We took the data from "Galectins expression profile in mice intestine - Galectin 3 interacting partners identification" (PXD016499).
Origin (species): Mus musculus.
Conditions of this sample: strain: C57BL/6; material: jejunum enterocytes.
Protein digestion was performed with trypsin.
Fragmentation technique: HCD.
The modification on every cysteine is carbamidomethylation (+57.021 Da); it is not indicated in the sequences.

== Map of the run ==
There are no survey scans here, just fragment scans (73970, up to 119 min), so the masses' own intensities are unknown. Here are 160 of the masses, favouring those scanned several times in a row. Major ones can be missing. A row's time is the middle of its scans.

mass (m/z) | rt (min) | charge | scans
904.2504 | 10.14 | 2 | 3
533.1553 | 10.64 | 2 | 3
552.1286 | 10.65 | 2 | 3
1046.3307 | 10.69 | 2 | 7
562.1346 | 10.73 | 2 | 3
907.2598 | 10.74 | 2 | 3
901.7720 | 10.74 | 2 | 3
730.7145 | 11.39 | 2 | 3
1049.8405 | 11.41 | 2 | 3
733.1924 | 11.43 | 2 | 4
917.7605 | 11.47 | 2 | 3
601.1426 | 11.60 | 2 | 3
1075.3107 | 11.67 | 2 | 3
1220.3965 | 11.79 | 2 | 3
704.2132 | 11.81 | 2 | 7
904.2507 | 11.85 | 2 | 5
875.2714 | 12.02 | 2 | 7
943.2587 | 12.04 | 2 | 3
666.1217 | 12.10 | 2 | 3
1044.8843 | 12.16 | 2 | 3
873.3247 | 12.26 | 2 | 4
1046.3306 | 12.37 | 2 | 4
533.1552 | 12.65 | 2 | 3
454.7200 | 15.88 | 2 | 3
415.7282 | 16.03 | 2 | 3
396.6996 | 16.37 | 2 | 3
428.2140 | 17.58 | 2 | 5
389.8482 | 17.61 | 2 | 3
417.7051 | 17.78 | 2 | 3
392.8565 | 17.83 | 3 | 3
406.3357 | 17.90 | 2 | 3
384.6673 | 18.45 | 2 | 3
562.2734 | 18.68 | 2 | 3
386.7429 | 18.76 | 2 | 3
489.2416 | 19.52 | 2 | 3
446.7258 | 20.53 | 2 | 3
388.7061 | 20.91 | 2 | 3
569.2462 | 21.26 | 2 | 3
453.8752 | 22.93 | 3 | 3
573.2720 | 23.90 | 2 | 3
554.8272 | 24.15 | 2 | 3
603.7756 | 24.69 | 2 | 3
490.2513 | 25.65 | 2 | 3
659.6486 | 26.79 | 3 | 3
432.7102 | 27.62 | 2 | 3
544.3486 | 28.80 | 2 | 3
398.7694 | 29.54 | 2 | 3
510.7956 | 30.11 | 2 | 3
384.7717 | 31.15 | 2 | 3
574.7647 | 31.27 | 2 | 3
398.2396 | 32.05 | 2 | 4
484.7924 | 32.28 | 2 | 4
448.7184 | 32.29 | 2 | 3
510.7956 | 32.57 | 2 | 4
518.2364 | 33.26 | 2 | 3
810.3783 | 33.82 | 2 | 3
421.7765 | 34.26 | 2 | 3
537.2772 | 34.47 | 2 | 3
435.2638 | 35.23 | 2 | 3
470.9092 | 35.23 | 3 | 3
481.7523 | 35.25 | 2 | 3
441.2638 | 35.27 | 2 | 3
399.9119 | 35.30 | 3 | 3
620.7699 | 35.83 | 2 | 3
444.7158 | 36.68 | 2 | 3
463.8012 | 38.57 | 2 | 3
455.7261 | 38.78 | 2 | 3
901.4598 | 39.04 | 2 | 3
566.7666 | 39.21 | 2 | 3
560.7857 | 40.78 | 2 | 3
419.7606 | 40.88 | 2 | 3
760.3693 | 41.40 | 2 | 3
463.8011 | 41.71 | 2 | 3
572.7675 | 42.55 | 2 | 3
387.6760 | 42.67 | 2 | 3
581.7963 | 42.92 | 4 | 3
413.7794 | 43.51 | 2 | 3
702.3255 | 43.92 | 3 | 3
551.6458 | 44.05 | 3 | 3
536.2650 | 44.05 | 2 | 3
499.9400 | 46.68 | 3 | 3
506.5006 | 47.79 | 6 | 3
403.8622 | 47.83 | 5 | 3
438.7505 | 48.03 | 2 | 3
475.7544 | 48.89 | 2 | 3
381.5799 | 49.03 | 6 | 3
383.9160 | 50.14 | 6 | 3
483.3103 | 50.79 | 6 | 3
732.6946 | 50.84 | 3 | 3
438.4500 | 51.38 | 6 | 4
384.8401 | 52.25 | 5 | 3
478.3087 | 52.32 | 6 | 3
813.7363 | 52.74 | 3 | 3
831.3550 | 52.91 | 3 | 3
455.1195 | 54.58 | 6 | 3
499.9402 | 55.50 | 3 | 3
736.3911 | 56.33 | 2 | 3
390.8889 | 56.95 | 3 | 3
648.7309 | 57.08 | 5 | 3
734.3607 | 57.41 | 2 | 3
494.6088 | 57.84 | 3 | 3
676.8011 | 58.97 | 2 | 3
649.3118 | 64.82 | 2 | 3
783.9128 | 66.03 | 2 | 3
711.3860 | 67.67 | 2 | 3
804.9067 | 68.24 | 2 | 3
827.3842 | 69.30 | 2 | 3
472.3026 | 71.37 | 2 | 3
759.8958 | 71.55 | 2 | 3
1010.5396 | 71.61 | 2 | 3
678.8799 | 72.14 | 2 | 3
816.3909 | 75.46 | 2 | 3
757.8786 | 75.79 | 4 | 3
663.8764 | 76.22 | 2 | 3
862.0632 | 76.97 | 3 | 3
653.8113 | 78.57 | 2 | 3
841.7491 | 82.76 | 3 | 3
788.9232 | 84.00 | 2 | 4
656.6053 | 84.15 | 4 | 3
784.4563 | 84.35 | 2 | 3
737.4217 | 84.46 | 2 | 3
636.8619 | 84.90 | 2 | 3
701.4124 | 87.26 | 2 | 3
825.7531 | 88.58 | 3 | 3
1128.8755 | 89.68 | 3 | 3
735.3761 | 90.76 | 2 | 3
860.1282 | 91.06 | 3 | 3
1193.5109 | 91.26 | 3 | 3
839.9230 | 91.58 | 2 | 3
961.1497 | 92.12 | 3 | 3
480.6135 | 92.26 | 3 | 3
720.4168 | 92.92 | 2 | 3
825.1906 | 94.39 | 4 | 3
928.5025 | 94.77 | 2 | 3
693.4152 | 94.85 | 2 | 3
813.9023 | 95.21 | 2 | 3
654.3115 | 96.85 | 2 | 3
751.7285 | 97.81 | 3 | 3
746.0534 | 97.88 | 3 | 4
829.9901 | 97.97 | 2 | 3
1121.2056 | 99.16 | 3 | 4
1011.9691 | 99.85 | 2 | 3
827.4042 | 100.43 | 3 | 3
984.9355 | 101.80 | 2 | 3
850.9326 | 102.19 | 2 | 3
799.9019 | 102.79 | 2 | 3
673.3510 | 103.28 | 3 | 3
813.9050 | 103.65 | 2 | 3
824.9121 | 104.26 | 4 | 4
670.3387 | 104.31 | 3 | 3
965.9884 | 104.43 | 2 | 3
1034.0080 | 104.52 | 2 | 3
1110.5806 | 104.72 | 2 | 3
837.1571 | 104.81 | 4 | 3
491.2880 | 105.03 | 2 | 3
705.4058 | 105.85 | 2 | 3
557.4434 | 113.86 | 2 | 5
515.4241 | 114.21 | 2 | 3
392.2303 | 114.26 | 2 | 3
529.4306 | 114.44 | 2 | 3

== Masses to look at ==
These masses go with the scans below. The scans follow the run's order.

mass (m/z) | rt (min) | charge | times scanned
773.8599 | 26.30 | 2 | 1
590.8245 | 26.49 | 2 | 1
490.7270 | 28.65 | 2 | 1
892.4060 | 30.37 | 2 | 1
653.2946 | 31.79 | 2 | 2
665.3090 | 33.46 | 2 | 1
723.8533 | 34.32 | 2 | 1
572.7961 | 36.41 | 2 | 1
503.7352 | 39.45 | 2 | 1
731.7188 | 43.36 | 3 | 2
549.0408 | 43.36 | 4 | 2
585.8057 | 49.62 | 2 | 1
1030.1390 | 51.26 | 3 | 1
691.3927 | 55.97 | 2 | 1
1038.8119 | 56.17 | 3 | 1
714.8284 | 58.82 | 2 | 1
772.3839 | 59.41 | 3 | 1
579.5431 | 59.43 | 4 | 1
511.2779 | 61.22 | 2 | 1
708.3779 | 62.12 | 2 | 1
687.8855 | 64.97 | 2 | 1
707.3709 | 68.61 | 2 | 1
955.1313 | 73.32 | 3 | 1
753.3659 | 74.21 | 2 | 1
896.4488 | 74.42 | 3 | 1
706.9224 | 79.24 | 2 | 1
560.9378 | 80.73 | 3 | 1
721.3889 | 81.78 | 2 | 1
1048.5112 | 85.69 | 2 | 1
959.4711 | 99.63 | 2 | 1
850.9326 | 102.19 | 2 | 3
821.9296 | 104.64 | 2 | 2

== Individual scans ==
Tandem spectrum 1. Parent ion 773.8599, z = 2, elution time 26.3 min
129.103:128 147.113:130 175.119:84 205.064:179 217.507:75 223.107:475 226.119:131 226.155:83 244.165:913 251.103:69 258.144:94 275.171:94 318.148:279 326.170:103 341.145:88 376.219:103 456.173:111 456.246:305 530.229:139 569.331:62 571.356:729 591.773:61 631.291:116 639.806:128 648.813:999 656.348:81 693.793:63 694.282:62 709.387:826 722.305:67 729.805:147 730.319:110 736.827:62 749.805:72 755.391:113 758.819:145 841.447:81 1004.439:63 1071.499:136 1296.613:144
Assigned peaks: y1-H2O = 129.10; y1 = 147.11; a2 = 223.11; b2 = 251.10; y2-NH3 = 258.14; y2 = 275.17; int PQD = 341.15; y3 = 376.22; int PQDD = 456.17; y10-NH3 2+ = 591.77; y11-H2O 2+ = 639.81; y11 2+ = 648.81; int PQDDHT = 694.28; y7 = 841.45; y9 = 1071.50; y11 = 1296.61
First choice: SYPQDDHTNLTQK - 0.99

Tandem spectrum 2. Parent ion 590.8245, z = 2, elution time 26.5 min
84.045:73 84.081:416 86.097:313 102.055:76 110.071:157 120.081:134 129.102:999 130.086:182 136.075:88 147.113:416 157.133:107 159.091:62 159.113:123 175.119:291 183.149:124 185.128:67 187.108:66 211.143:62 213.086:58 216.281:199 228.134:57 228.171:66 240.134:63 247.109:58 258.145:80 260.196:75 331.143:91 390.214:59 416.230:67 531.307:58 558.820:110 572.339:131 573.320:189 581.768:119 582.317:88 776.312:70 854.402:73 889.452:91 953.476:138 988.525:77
Assigned peaks: E-H2O immonium = 84.05; K-NH3 immonium = 84.08; E immonium = 102.06; F immonium = 120.08; y1-H2O = 129.10; y1-NH3 = 130.09; y1 = 147.11; b2-NH3 = 211.14; b2 = 228.17; p-CH4SO 2+ = 558.82; p-NH3 2+ = 582.32; y7 = 854.40; y8 = 953.48
First choice: KVVEQGM(ox)FVK - 0.90

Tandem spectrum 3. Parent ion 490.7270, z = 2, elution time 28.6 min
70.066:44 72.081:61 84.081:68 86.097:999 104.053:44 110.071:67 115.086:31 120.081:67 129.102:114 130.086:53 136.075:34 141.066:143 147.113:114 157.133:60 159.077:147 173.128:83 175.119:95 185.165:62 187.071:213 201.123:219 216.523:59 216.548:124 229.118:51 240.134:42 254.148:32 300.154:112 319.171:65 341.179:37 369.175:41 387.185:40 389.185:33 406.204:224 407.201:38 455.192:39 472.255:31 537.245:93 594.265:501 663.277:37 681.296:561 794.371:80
Assigned peaks: L/I immonium = 86.10; M immonium = 104.05; a2 = 159.08; int LS-CO = 173.13; y1 = 175.12; b2 = 187.07; int LS = 201.12; int DL = 229.12; b3 = 300.15; y3 = 319.17; b4-H2O = 369.18; b4 = 387.19; int LSGM = 389.19; y4 = 406.20; y5 = 537.25; y6 = 594.27; y7 = 681.30; y8 = 794.37
First choice: ADLSGMSGSR - 0.99

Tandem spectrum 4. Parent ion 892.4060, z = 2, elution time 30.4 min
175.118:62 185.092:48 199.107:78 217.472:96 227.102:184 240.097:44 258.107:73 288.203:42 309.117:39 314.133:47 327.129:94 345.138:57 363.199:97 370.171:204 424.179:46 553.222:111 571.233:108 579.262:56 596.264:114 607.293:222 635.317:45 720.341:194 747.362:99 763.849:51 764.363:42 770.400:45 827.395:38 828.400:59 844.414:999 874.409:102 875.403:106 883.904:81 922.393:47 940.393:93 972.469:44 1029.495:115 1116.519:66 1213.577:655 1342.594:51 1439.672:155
Assigned peaks: y1 = 175.12; int SP = 185.09; int PE-CO = 199.11; int PE = 227.10; b3-H2O = 240.10; b3 = 258.11; int SPE = 314.13; b4-H2O = 327.13; b4 = 345.14; y3 = 363.20; int PSGQ = 370.17; b5-H2O = 424.18; b6-H2O = 553.22; b6 = 571.23; int PEPSGQ = 596.26; y12 2+ = 607.29; y14 2+ = 720.34; y7 = 747.36; y15 2+ = 763.85; y8-NH3 = 827.40; y8 = 844.41; p-NH3 2+ = 883.90; b10-H2O = 922.39; b10 = 940.39; y9 = 972.47; y10 = 1029.50; y11 = 1116.52; y12 = 1213.58; y14 = 1439.67
First choice: EGASPEPSGQPPATDSTR - 0.99

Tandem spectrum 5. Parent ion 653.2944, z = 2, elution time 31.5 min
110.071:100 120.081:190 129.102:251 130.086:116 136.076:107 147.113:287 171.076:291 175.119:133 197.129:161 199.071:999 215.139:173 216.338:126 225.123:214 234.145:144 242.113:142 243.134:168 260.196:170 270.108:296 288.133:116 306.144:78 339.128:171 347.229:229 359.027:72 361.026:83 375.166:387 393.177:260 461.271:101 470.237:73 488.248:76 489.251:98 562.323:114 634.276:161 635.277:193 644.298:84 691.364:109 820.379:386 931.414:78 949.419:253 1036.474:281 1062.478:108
Assigned peaks: y1-H2O = 129.10; y1-NH3 = 130.09; y1 = 147.11; a2 = 171.08; b2 = 199.07; y2 = 234.15; a3 = 242.11; b3 = 270.11; b4-H2O = 339.13; y3 = 347.23; y4 = 461.27; y5 = 562.32; y6 = 691.36; y9 = 1036.47
First choice: (+26)-DGASEEETNLSK - 0.85

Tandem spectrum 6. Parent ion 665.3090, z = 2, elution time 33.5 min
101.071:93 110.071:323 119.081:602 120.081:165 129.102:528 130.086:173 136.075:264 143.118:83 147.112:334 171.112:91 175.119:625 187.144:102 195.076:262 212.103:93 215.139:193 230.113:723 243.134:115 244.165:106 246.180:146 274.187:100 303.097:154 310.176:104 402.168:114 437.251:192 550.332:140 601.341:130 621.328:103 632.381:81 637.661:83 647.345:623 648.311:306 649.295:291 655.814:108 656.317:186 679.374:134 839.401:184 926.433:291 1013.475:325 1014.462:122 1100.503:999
Assigned peaks: Q immonium = 101.07; Y immonium = 136.08; y1 = 175.12; b2-H2O = 212.10; int EI-CO = 215.14; b2 = 230.11; int EI = 243.13; y2 = 274.19; y3 = 437.25; y4 = 550.33; y5 = 679.37; y6 = 839.40; y7 = 926.43; y8 = 1013.48; y9 = 1100.50
First choice: TQSSSCEIYVR - 0.99

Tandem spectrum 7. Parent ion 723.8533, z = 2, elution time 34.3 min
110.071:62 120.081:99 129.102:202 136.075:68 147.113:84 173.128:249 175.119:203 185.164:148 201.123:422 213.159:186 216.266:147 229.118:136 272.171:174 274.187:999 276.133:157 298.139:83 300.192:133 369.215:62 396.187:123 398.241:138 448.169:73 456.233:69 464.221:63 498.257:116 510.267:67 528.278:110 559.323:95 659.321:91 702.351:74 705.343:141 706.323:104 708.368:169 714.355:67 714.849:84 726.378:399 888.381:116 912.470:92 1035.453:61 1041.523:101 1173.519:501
Assigned peaks: y1 = 175.12; a2 = 185.16; b2 = 213.16; y2 = 274.19; y5 = 559.32; p-H2O 2+ = 714.85; b7 = 888.38; b10 = 1173.52
First choice: IVECRDDGIDVR - 0.90

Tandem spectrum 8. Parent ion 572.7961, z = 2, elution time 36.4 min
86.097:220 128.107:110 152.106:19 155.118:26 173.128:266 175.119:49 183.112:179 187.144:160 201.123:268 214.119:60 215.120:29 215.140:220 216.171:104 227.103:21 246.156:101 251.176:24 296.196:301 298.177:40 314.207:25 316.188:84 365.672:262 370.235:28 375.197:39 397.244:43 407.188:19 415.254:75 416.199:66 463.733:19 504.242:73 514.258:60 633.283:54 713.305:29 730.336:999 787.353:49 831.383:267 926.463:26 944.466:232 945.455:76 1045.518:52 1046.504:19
Assigned peaks: L/I immonium = 86.10; a2 = 173.13; y1 = 175.12; b2-H2O = 183.11; int TL-CO = 187.14; b2 = 201.12; int TL = 215.14; int PE = 227.10; y2 = 246.16; b3-H2O = 296.20; int TLT-H2O = 298.18; b3 = 314.21; int TLT = 316.19; y6 2+ = 365.67; y3 = 375.20; b4-H2O = 397.24; y7-H2O 2+ = 407.19; b4 = 415.25; y7 2+ = 416.20; y8-H2O 2+ = 463.73; y4 = 504.24; y9-H2O 2+ = 514.26; y5 = 633.28; y6-NH3 = 713.31; y6 = 730.34; y7 = 831.38; y8-H2O = 926.46; y8 = 944.47; y9 = 1045.52
First choice: VTLTPEEEAR - 0.99

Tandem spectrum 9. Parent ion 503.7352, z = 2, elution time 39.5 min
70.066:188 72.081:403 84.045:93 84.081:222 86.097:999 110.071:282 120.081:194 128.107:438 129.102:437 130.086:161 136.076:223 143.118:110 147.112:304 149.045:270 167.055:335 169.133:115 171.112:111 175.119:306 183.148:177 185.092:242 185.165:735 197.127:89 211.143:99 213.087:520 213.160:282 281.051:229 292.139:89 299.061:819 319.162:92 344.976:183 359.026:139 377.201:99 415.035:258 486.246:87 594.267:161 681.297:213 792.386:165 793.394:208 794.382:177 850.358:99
Assigned peaks: a1 = 70.07; L/I immonium = 86.10; y1 = 175.12; a2 = 185.09; b2 = 213.09; y6 = 594.27; y7 = 681.30; y8 = 794.38
First choice: (+26)-ADLSGMSGSR - 0.35

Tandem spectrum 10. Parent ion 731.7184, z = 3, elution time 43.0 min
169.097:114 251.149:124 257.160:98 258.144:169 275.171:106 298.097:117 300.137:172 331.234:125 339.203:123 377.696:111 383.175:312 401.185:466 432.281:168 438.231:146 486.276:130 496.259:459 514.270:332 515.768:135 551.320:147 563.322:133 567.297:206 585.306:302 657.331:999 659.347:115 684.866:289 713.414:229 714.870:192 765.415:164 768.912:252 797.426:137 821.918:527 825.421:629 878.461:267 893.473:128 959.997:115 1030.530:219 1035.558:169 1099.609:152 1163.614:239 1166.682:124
Assigned peaks: int PA = 169.10; y2-H2O = 257.16; y2-NH3 = 258.14; y2 = 275.17; int PLQ = 339.20; b7 2+ = 377.70; y3 = 438.23; y8 2+ = 515.77; y4 = 551.32; b6 = 657.33; y11 2+ = 684.87; b13 2+ = 714.87; y6 = 765.42; y13 2+ = 768.91; a8 = 797.43; b15 2+ = 821.92; b8 = 825.42; b16 2+ = 878.46; y7 = 893.47; b17 2+ = 960.00; y8 = 1030.53; b10 = 1035.56; b11 = 1163.61
First choice: RLGQSDPAPLQHQVDIYQK - 0.99

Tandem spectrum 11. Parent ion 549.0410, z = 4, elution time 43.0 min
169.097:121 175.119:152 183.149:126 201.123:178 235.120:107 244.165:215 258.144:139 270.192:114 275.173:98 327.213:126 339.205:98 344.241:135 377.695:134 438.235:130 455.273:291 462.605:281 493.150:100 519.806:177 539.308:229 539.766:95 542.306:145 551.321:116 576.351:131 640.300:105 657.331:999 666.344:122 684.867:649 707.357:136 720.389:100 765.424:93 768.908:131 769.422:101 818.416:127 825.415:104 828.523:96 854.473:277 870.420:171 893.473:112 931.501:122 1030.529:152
Same neutral mass as scan 10, at another charge and at about the same time. Shared peaks include that scan's y2, y3, y4, y6, y7, y8, y11 2+ and y13 2+.
Assigned peaks: int PA = 169.10; y2-NH3 = 258.14; b2 = 270.19; y2 = 275.17; b3 = 327.21; int PLQ = 339.21; b7 2+ = 377.70; y3 = 438.24; b4 = 455.27; b5 = 542.31; y4 = 551.32; b6-NH3 = 640.30; b6 = 657.33; y5 = 666.34; y11 2+ = 684.87; y12 2+ = 720.39; y6 = 765.42; y13 2+ = 768.91; b8 = 825.42; y7 = 893.47; y8 = 1030.53
First choice: RLGQSDPAPLQHQVDIYQK - 0.99

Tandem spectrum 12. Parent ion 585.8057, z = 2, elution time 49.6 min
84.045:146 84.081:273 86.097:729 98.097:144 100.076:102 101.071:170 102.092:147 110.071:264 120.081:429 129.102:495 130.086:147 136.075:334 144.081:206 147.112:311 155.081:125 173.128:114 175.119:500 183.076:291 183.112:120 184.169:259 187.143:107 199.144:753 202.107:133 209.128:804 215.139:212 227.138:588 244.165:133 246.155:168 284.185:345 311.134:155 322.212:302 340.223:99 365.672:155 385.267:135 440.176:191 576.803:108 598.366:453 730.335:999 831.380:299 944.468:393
Compared with scan 8, the neutral mass is about 26.02 Da heavier. The peaks in common include scan 8's y1, y2, y6, y6 2+, y7 and y8. Shifted by that mass: scan 8's b2 to 227.14, b3 to 340.22.
Assigned peaks: E-H2O immonium = 84.05; L/I immonium = 86.10; a1 = 98.10; y1 = 175.12; int TL-CO = 187.14; a2 = 199.14; b2-H2O = 209.13; int TL = 215.14; b2 = 227.14; y2 = 246.16; b3-H2O = 322.21; b3 = 340.22; y6 2+ = 365.67; p-H2O 2+ = 576.80; y6 = 730.34; y7 = 831.38; y8 = 944.47
First choice: (+26)-VTLTPEEEAR - 0.75

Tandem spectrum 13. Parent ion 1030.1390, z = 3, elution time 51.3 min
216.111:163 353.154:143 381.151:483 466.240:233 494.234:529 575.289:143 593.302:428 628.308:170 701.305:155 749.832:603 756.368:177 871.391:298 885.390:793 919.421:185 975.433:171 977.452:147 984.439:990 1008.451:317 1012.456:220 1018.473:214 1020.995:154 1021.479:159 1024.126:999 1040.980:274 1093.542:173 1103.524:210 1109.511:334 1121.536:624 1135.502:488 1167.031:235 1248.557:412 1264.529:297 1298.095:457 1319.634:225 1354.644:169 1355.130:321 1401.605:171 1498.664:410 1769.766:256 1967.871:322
Assigned peaks: a4 = 353.15; b4 = 381.15; a5 = 466.24; b5 = 494.23; b6-H2O = 575.29; b6 = 593.30; y11 2+ = 701.31; y12 2+ = 749.83; b7 = 756.37; b8 = 871.39; y15 2+ = 885.39; y7 = 919.42; y17-H2O 2+ = 975.43; b18 2+ = 977.45; y17 2+ = 984.44; b9 = 1008.45; p-H2O 3+ = 1024.13; y18 2+ = 1040.98; a10 = 1093.54; b10-H2O = 1103.52; y19 2+ = 1109.51; b10 = 1121.54; y9 = 1135.50; y20 2+ = 1167.03; y21 2+ = 1248.56; y22 2+ = 1298.10; b12 = 1319.63; y11 = 1401.61; y12 = 1498.66; y15 = 1769.77; y17 = 1967.87
First choice: EGGHIVYDHLPTPSSPHESENEECVRI - 0.99

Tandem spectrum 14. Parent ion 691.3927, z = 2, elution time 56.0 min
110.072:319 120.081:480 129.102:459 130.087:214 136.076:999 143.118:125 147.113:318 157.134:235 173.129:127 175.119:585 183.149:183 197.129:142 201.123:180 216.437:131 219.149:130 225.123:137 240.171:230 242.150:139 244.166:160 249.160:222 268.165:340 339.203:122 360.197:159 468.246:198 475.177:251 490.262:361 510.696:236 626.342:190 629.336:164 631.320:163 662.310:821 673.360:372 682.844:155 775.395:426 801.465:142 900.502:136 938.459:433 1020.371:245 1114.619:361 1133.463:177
Assigned peaks: y1 = 175.12; a2 = 240.17; b2 = 268.17; b3 = 339.20; y3 = 360.20; b4 = 468.25; y7 = 801.47; y10 = 1114.62
First choice: (+26)-LQAEIEALKGQR - 0.85

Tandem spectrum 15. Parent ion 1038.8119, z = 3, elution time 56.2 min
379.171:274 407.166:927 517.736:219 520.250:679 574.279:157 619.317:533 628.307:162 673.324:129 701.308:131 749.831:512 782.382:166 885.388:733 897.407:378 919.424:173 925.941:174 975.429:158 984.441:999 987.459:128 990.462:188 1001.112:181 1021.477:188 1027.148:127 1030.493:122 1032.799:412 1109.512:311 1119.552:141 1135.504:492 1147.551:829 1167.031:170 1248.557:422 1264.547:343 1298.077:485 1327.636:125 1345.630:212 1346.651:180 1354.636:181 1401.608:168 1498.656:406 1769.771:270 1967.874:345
Assigned peaks: a4 = 379.17; b4 = 407.17; b9 2+ = 517.74; b5 = 520.25; b10 2+ = 574.28; b6 = 619.32; b12 2+ = 673.32; y11 2+ = 701.31; y12 2+ = 749.83; b7 = 782.38; y15 2+ = 885.39; b8 = 897.41; y7 = 919.42; b17 2+ = 925.94; y17-H2O 2+ = 975.43; y17 2+ = 984.44; b18 2+ = 990.46; p-H2O 3+ = 1032.80; y19 2+ = 1109.51; a10 = 1119.55; y9 = 1135.50; b10 = 1147.55; y20 2+ = 1167.03; y21 2+ = 1248.56; y10 = 1264.55; y22 2+ = 1298.08; b12-H2O = 1327.64; y23 2+ = 1354.64; y11 = 1401.61; y12 = 1498.66; y15 = 1769.77; y17 = 1967.87
First choice: (+26)-EGGHIVYDHLPTPSSPHESENEECVRI - 0.35

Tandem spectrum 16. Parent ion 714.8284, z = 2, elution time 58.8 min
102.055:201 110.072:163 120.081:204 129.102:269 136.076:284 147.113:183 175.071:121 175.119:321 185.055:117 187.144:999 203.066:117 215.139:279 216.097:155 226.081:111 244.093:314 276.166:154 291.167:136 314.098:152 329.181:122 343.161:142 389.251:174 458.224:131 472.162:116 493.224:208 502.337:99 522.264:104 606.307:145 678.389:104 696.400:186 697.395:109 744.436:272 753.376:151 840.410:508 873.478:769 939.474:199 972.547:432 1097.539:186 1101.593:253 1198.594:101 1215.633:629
Assigned peaks: E immonium = 102.06; F immonium = 120.08; y1-H2O = 129.10; y1 = 147.11; a2 = 175.07; b2-H2O = 185.06; b2 = 203.07; y3 = 291.17; b3-H2O = 314.10; b5-H2O = 472.16; y5 = 493.22; y6 = 606.31; y7 = 753.38; y8 = 840.41; y9 = 939.47; y11 = 1097.54
First choice: DSEGTVSFLSDSGK - 0.99

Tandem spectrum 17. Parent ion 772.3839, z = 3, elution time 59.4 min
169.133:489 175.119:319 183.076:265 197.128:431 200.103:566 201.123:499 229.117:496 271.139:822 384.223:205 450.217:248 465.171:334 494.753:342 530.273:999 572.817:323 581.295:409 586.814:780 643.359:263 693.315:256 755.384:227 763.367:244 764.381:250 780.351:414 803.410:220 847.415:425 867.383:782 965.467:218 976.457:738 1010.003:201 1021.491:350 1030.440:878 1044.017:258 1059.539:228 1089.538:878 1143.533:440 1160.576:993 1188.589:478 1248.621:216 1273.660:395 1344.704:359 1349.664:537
Assigned peaks: a2 = 201.12; b2 = 229.12; y4 = 450.22; b8 2+ = 494.75; b9 2+ = 530.27; b10 2+ = 586.81; b11 2+ = 643.36; y6 = 693.32; y7 = 780.35; b14-NH3 2+ = 803.41; y8 = 867.38; y9 = 1030.44; y18 2+ = 1044.02; b9 = 1059.54; y10 = 1143.53
First choice: VEMLLHHQALLYSSGWSSEK - 0.90

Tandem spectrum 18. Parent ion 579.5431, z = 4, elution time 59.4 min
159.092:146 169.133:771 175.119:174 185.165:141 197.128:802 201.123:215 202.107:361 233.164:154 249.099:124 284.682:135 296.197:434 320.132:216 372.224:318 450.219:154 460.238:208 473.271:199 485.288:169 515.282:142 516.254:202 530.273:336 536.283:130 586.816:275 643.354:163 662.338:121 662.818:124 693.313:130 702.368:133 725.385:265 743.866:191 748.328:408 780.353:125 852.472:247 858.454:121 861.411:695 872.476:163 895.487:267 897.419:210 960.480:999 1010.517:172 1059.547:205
Same neutral mass as scan 17, in a different charge state and at about the same time. Recurring here: scan 17's b9, b9 2+, b10 2+, b11 2+, y4, y6 and y7.
Assigned peaks: W immonium = 159.09; a2 = 201.12; y4 = 450.22; b9 2+ = 530.27; b10 2+ = 586.82; b11 2+ = 643.35; y6 = 693.31; y7 = 780.35; b9 = 1059.55
First choice: VEMLLHHQALLYSSGWSSEK - 0.90

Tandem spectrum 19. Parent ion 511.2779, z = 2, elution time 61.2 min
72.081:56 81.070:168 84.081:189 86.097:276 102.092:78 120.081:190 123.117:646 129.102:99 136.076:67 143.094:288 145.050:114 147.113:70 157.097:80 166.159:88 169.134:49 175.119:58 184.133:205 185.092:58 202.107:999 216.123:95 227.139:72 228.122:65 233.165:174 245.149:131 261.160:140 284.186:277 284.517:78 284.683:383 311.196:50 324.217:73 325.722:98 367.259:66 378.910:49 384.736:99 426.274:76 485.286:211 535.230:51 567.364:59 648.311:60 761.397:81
Assigned peaks: L/I immonium = 86.10; F immonium = 120.08; y1 = 175.12; a2 = 233.17; b2 = 261.16; y4 = 535.23; y5 = 648.31; y6 = 761.40
First choice: IFIIQ(deam)ACR - 0.55; LFIIQ(deam)ACR - 0.20

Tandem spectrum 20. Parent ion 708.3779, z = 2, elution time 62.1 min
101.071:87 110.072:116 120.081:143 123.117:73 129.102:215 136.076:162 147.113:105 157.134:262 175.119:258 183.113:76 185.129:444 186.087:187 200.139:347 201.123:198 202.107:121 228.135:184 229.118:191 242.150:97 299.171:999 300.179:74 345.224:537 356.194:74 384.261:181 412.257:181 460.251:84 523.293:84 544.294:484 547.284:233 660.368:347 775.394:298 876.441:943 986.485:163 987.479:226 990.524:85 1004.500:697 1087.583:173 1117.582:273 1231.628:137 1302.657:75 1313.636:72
Assigned peaks: Q immonium = 101.07; a2 = 157.13; y1 = 175.12; int LS-H2O = 183.11; b2 = 185.13; int AN = 186.09; int NL-CO = 200.14; int LS = 201.12; int NL = 228.14; int DL = 229.12; int LQ = 242.15; b3 = 299.17; y3 = 345.22; int NLQ = 356.19; a4 = 384.26; b4 = 412.26; y4 = 460.25; b5-NH3 = 523.29; y5 = 547.28; y6 = 660.37; y7 = 775.39; y8 = 876.44; y9-H2O = 986.49; y9-NH3 = 987.48; y9 = 1004.50; y10 = 1117.58; y11 = 1231.63; y12 = 1302.66
First choice: IANLQTDLSDGLR - 0.99

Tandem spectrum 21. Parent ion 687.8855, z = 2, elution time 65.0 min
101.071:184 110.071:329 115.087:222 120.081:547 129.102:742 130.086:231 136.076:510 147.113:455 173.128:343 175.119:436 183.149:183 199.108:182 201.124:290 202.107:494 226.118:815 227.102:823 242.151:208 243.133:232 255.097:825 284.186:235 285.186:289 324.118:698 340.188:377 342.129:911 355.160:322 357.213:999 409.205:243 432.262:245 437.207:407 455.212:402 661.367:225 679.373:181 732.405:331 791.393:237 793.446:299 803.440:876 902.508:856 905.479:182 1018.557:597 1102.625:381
Assigned peaks: Q immonium = 101.07; y2-H2O = 242.15; y2-NH3 = 243.13; b6 2+ = 340.19; y3 = 357.21; b6-H2O = 661.37; b6 = 679.37; y7 = 793.45; b8 = 905.48; b9 = 1018.56
First choice: KVPEQPPELPQL - 0.80

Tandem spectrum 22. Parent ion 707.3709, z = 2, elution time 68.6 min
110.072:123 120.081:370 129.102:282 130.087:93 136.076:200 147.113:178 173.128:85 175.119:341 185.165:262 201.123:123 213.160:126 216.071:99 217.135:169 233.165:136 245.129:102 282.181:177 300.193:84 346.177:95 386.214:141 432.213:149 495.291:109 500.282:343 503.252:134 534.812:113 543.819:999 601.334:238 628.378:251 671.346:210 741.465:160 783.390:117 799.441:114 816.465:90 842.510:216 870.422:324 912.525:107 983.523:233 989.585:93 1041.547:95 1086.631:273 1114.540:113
Assigned peaks: a2 = 173.13; y1 = 175.12; b2 = 201.12; b3-H2O = 282.18; b3 = 300.19; y3 = 386.21; y7 = 783.39; y8 = 870.42; y10 = 1114.54
First choice: ISVMISGGPWPNR - 0.99
Likely also present: VLDPFTIKPLDR [z=2] - b2 = 213.16; y4 = 500.28; y5 = 628.38; y6 = 741.47; y7 = 842.51; y9 = 1086.63

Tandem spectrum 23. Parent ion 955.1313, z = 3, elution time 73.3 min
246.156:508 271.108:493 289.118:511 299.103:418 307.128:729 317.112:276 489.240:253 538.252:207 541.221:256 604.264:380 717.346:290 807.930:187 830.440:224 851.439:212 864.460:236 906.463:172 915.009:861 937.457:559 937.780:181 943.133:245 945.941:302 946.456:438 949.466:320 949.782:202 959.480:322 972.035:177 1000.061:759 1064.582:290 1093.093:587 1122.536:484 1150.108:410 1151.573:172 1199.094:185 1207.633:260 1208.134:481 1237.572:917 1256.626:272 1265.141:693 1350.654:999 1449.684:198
Assigned peaks: nothing assigned
First choice: no confident match

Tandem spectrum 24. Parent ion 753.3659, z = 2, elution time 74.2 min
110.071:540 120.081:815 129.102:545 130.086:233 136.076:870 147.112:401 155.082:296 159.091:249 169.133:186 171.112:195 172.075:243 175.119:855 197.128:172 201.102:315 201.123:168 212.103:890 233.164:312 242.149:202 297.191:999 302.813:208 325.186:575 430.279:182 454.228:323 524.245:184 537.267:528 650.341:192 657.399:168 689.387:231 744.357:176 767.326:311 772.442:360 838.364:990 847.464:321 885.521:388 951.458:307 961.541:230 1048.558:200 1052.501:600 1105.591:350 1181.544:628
Assigned peaks: F immonium = 120.08; b2 = 155.08; int GI = 171.11; y1 = 175.12; b3 = 212.10; a4 = 297.19; b4 = 325.19; b5 = 454.23; y4 = 524.25; b6-H2O = 537.27; p-H2O 2+ = 744.36; y6 = 767.33; y7 = 838.36; y8 = 951.46; y9 = 1052.50; y10 = 1181.54
First choice: (+26)-AGGIETIANEFSDR - 0.90

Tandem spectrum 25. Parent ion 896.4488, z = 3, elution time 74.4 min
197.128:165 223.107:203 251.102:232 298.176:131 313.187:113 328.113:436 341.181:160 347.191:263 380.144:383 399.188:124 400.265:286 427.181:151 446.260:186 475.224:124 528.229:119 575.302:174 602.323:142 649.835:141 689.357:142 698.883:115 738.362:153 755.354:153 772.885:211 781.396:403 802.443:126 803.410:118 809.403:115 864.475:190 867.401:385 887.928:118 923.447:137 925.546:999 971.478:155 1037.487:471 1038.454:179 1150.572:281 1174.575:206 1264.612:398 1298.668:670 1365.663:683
Assigned peaks: a3 = 313.19; b3 = 341.18; y10-NH3 2+ = 575.30; y17 2+ = 971.48
First choice: (ac)-QGLYELSANNFELHVSQGNHFIK - 0.25

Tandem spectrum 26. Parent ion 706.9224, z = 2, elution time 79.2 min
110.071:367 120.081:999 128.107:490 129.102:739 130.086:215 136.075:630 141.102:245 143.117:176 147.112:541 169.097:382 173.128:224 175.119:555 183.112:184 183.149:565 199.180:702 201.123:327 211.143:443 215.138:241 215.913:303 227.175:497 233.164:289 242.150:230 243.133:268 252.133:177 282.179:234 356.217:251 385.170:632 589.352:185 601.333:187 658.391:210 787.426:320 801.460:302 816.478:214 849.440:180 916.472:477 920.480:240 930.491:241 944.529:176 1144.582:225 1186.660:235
Assigned peaks: y1-H2O = 129.10; y1-NH3 = 130.09; y1 = 147.11; a2 = 199.18; b2 = 227.18; b3 = 356.22; y5 = 589.35; y7 = 816.48; y8 = 944.53; y10 = 1186.66
First choice: ILELQVQSILEK - 0.99

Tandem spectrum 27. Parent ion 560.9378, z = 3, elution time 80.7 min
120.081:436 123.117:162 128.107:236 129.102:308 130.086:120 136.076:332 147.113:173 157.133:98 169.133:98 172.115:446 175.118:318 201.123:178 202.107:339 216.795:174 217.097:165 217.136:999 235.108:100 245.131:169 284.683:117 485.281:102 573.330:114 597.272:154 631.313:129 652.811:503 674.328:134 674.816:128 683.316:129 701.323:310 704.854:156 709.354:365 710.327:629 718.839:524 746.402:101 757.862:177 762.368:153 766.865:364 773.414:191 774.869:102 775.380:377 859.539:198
Assigned peaks: nothing assigned
First choice: none found

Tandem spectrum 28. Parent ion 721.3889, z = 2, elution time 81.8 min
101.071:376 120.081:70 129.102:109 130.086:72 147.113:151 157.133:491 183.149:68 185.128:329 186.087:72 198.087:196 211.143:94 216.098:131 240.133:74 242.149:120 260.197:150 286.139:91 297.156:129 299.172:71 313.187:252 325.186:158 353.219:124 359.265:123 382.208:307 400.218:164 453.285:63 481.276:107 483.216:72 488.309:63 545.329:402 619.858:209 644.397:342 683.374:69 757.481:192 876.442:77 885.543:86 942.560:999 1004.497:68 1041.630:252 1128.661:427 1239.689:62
Assigned peaks: Q immonium = 101.07; a2 = 183.15; b2 = 211.14; b3 = 325.19; y8 = 876.44; y9 = 1004.50
First choice: (+26)-IANLQTDLSDGLR - 0.35

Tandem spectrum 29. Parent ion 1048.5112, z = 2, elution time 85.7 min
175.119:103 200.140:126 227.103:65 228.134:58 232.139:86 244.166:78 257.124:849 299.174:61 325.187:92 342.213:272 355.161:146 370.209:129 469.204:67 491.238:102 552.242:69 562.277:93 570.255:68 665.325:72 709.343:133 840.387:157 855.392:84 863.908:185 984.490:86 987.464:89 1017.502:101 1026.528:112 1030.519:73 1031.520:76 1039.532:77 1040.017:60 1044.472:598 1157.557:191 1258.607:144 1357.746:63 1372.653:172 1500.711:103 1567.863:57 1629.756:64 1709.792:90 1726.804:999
Assigned peaks: y1 = 175.12; int NI-CO = 200.14; int PE = 227.10; int NI = 228.13; y2 = 232.14; b3 = 257.12; int ANI = 299.17; int NIP = 325.19; a4 = 342.21; int PEQ = 355.16; b4 = 370.21; int PEQN = 469.20; y4 = 491.24; y5 = 562.28; int PEQNT = 570.26; y6 = 709.34; y7 = 840.39; y15-NH3 2+ = 855.39; y15 2+ = 863.91; y8 = 987.46; y9 = 1044.47; y10 = 1157.56; y11 = 1258.61; y12 = 1372.65; y13 = 1500.71; y14 = 1629.76; y15-NH3 = 1709.79; y15 = 1726.80
First choice: AANIPEQNTIGFMFACVGR - 0.99

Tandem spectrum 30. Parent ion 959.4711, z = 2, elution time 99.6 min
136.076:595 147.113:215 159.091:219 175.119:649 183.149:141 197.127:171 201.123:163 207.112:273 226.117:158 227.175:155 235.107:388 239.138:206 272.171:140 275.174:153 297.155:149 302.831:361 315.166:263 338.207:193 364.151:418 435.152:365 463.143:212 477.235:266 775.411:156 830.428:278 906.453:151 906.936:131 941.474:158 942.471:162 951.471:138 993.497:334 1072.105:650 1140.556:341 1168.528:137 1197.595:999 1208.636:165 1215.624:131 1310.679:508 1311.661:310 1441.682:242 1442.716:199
Assigned peaks: Y immonium = 136.08; y1 = 175.12; a2 = 207.11; b2 = 235.11; b3 = 364.15; b4 = 477.24; y7 = 830.43; y8 = 993.50; y9 = 1140.56; y10 = 1197.60; y11 = 1310.68
First choice: AYELMLGFYGIQLEDR - 0.99

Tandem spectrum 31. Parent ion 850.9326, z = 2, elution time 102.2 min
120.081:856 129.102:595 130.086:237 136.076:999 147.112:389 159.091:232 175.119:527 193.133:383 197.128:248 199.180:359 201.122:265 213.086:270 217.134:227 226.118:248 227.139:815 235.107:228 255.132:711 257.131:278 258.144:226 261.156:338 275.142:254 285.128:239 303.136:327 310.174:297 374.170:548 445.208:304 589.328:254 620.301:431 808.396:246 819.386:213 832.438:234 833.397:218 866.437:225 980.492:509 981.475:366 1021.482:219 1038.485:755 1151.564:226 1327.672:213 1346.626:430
Assigned peaks: Y immonium = 136.08; y2 = 261.16; a2 = 275.14; b2-H2O = 285.13; b2 = 303.14; b3-CH4SO = 310.17; b3 = 374.17; b4 = 445.21; y5 = 589.33; y10-NH3 2+ = 620.30; y8 = 980.49; y11 = 1327.67
First choice: (ac)-M(ox)LAAYLYEVSQLKN - 0.40

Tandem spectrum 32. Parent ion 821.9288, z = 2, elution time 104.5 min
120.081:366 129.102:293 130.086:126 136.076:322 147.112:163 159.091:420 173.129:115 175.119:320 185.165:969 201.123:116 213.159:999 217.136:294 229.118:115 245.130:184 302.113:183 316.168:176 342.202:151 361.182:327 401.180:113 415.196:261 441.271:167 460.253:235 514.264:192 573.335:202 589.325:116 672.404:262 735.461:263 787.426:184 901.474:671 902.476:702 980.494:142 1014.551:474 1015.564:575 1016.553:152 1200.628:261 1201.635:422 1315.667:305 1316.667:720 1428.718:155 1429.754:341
Assigned peaks: Y immonium = 136.08; a2 = 217.14; b2 = 245.13; b3 = 316.17; y5 = 589.33; y8 = 980.49
First choice: MLAAYLYEVSQLKN - 0.90
Likely also present: VLIDWINDVLVGER [z=2] - y1 = 175.12; b2 = 213.16; y3 = 361.18; b4 = 441.27; y4 = 460.25; y5 = 573.34; y6 = 672.40; y7 = 787.43; y8 = 901.47; y9 = 1014.55; y11 = 1315.67

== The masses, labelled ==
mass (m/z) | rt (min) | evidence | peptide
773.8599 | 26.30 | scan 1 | SYPQDDHTNLTQK
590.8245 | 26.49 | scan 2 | KVVEQGM(ox)FVK
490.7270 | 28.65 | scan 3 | ADLSGMSGSR
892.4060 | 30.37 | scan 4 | EGASPEPSGQPPATDSTR
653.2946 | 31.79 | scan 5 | (+26)-DGASEEETNLSK
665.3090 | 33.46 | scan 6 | TQSSSCEIYVR
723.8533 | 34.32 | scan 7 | IVECRDDGIDVR
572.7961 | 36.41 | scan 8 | VTLTPEEEAR
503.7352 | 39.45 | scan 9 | (+26)-ADLSGMSGSR (only a guess)
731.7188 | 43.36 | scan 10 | RLGQSDPAPLQHQVDIYQK
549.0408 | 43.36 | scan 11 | RLGQSDPAPLQHQVDIYQK
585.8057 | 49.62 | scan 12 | (+26)-VTLTPEEEAR (uncertain)
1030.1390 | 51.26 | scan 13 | EGGHIVYDHLPTPSSPHESENEECVRI
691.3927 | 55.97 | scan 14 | (+26)-LQAEIEALKGQR
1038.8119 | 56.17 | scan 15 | (+26)-EGGHIVYDHLPTPSSPHESENEECVRI (only a guess)
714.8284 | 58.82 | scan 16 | DSEGTVSFLSDSGK
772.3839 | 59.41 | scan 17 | VEMLLHHQALLYSSGWSSEK
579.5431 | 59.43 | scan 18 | VEMLLHHQALLYSSGWSSEK
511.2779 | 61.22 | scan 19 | IFIIQ(deam)ACR (uncertain)
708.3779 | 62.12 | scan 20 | IANLQTDLSDGLR
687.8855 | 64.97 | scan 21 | KVPEQPPELPQL (uncertain)
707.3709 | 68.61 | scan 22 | ISVMISGGPWPNR
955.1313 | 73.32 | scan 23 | unassigned
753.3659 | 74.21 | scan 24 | (+26)-AGGIETIANEFSDR
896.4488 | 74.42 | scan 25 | (ac)-QGLYELSANNFELHVSQGNHFIK (only a guess)
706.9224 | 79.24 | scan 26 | ILELQVQSILEK
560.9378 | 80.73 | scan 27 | unassigned
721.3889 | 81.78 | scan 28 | (+26)-IANLQTDLSDGLR (only a guess)
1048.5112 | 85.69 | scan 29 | AANIPEQNTIGFMFACVGR
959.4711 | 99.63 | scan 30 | AYELMLGFYGIQLEDR
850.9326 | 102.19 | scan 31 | (ac)-M(ox)LAAYLYEVSQLKN (only a guess)
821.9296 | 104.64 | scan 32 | MLAAYLYEVSQLKN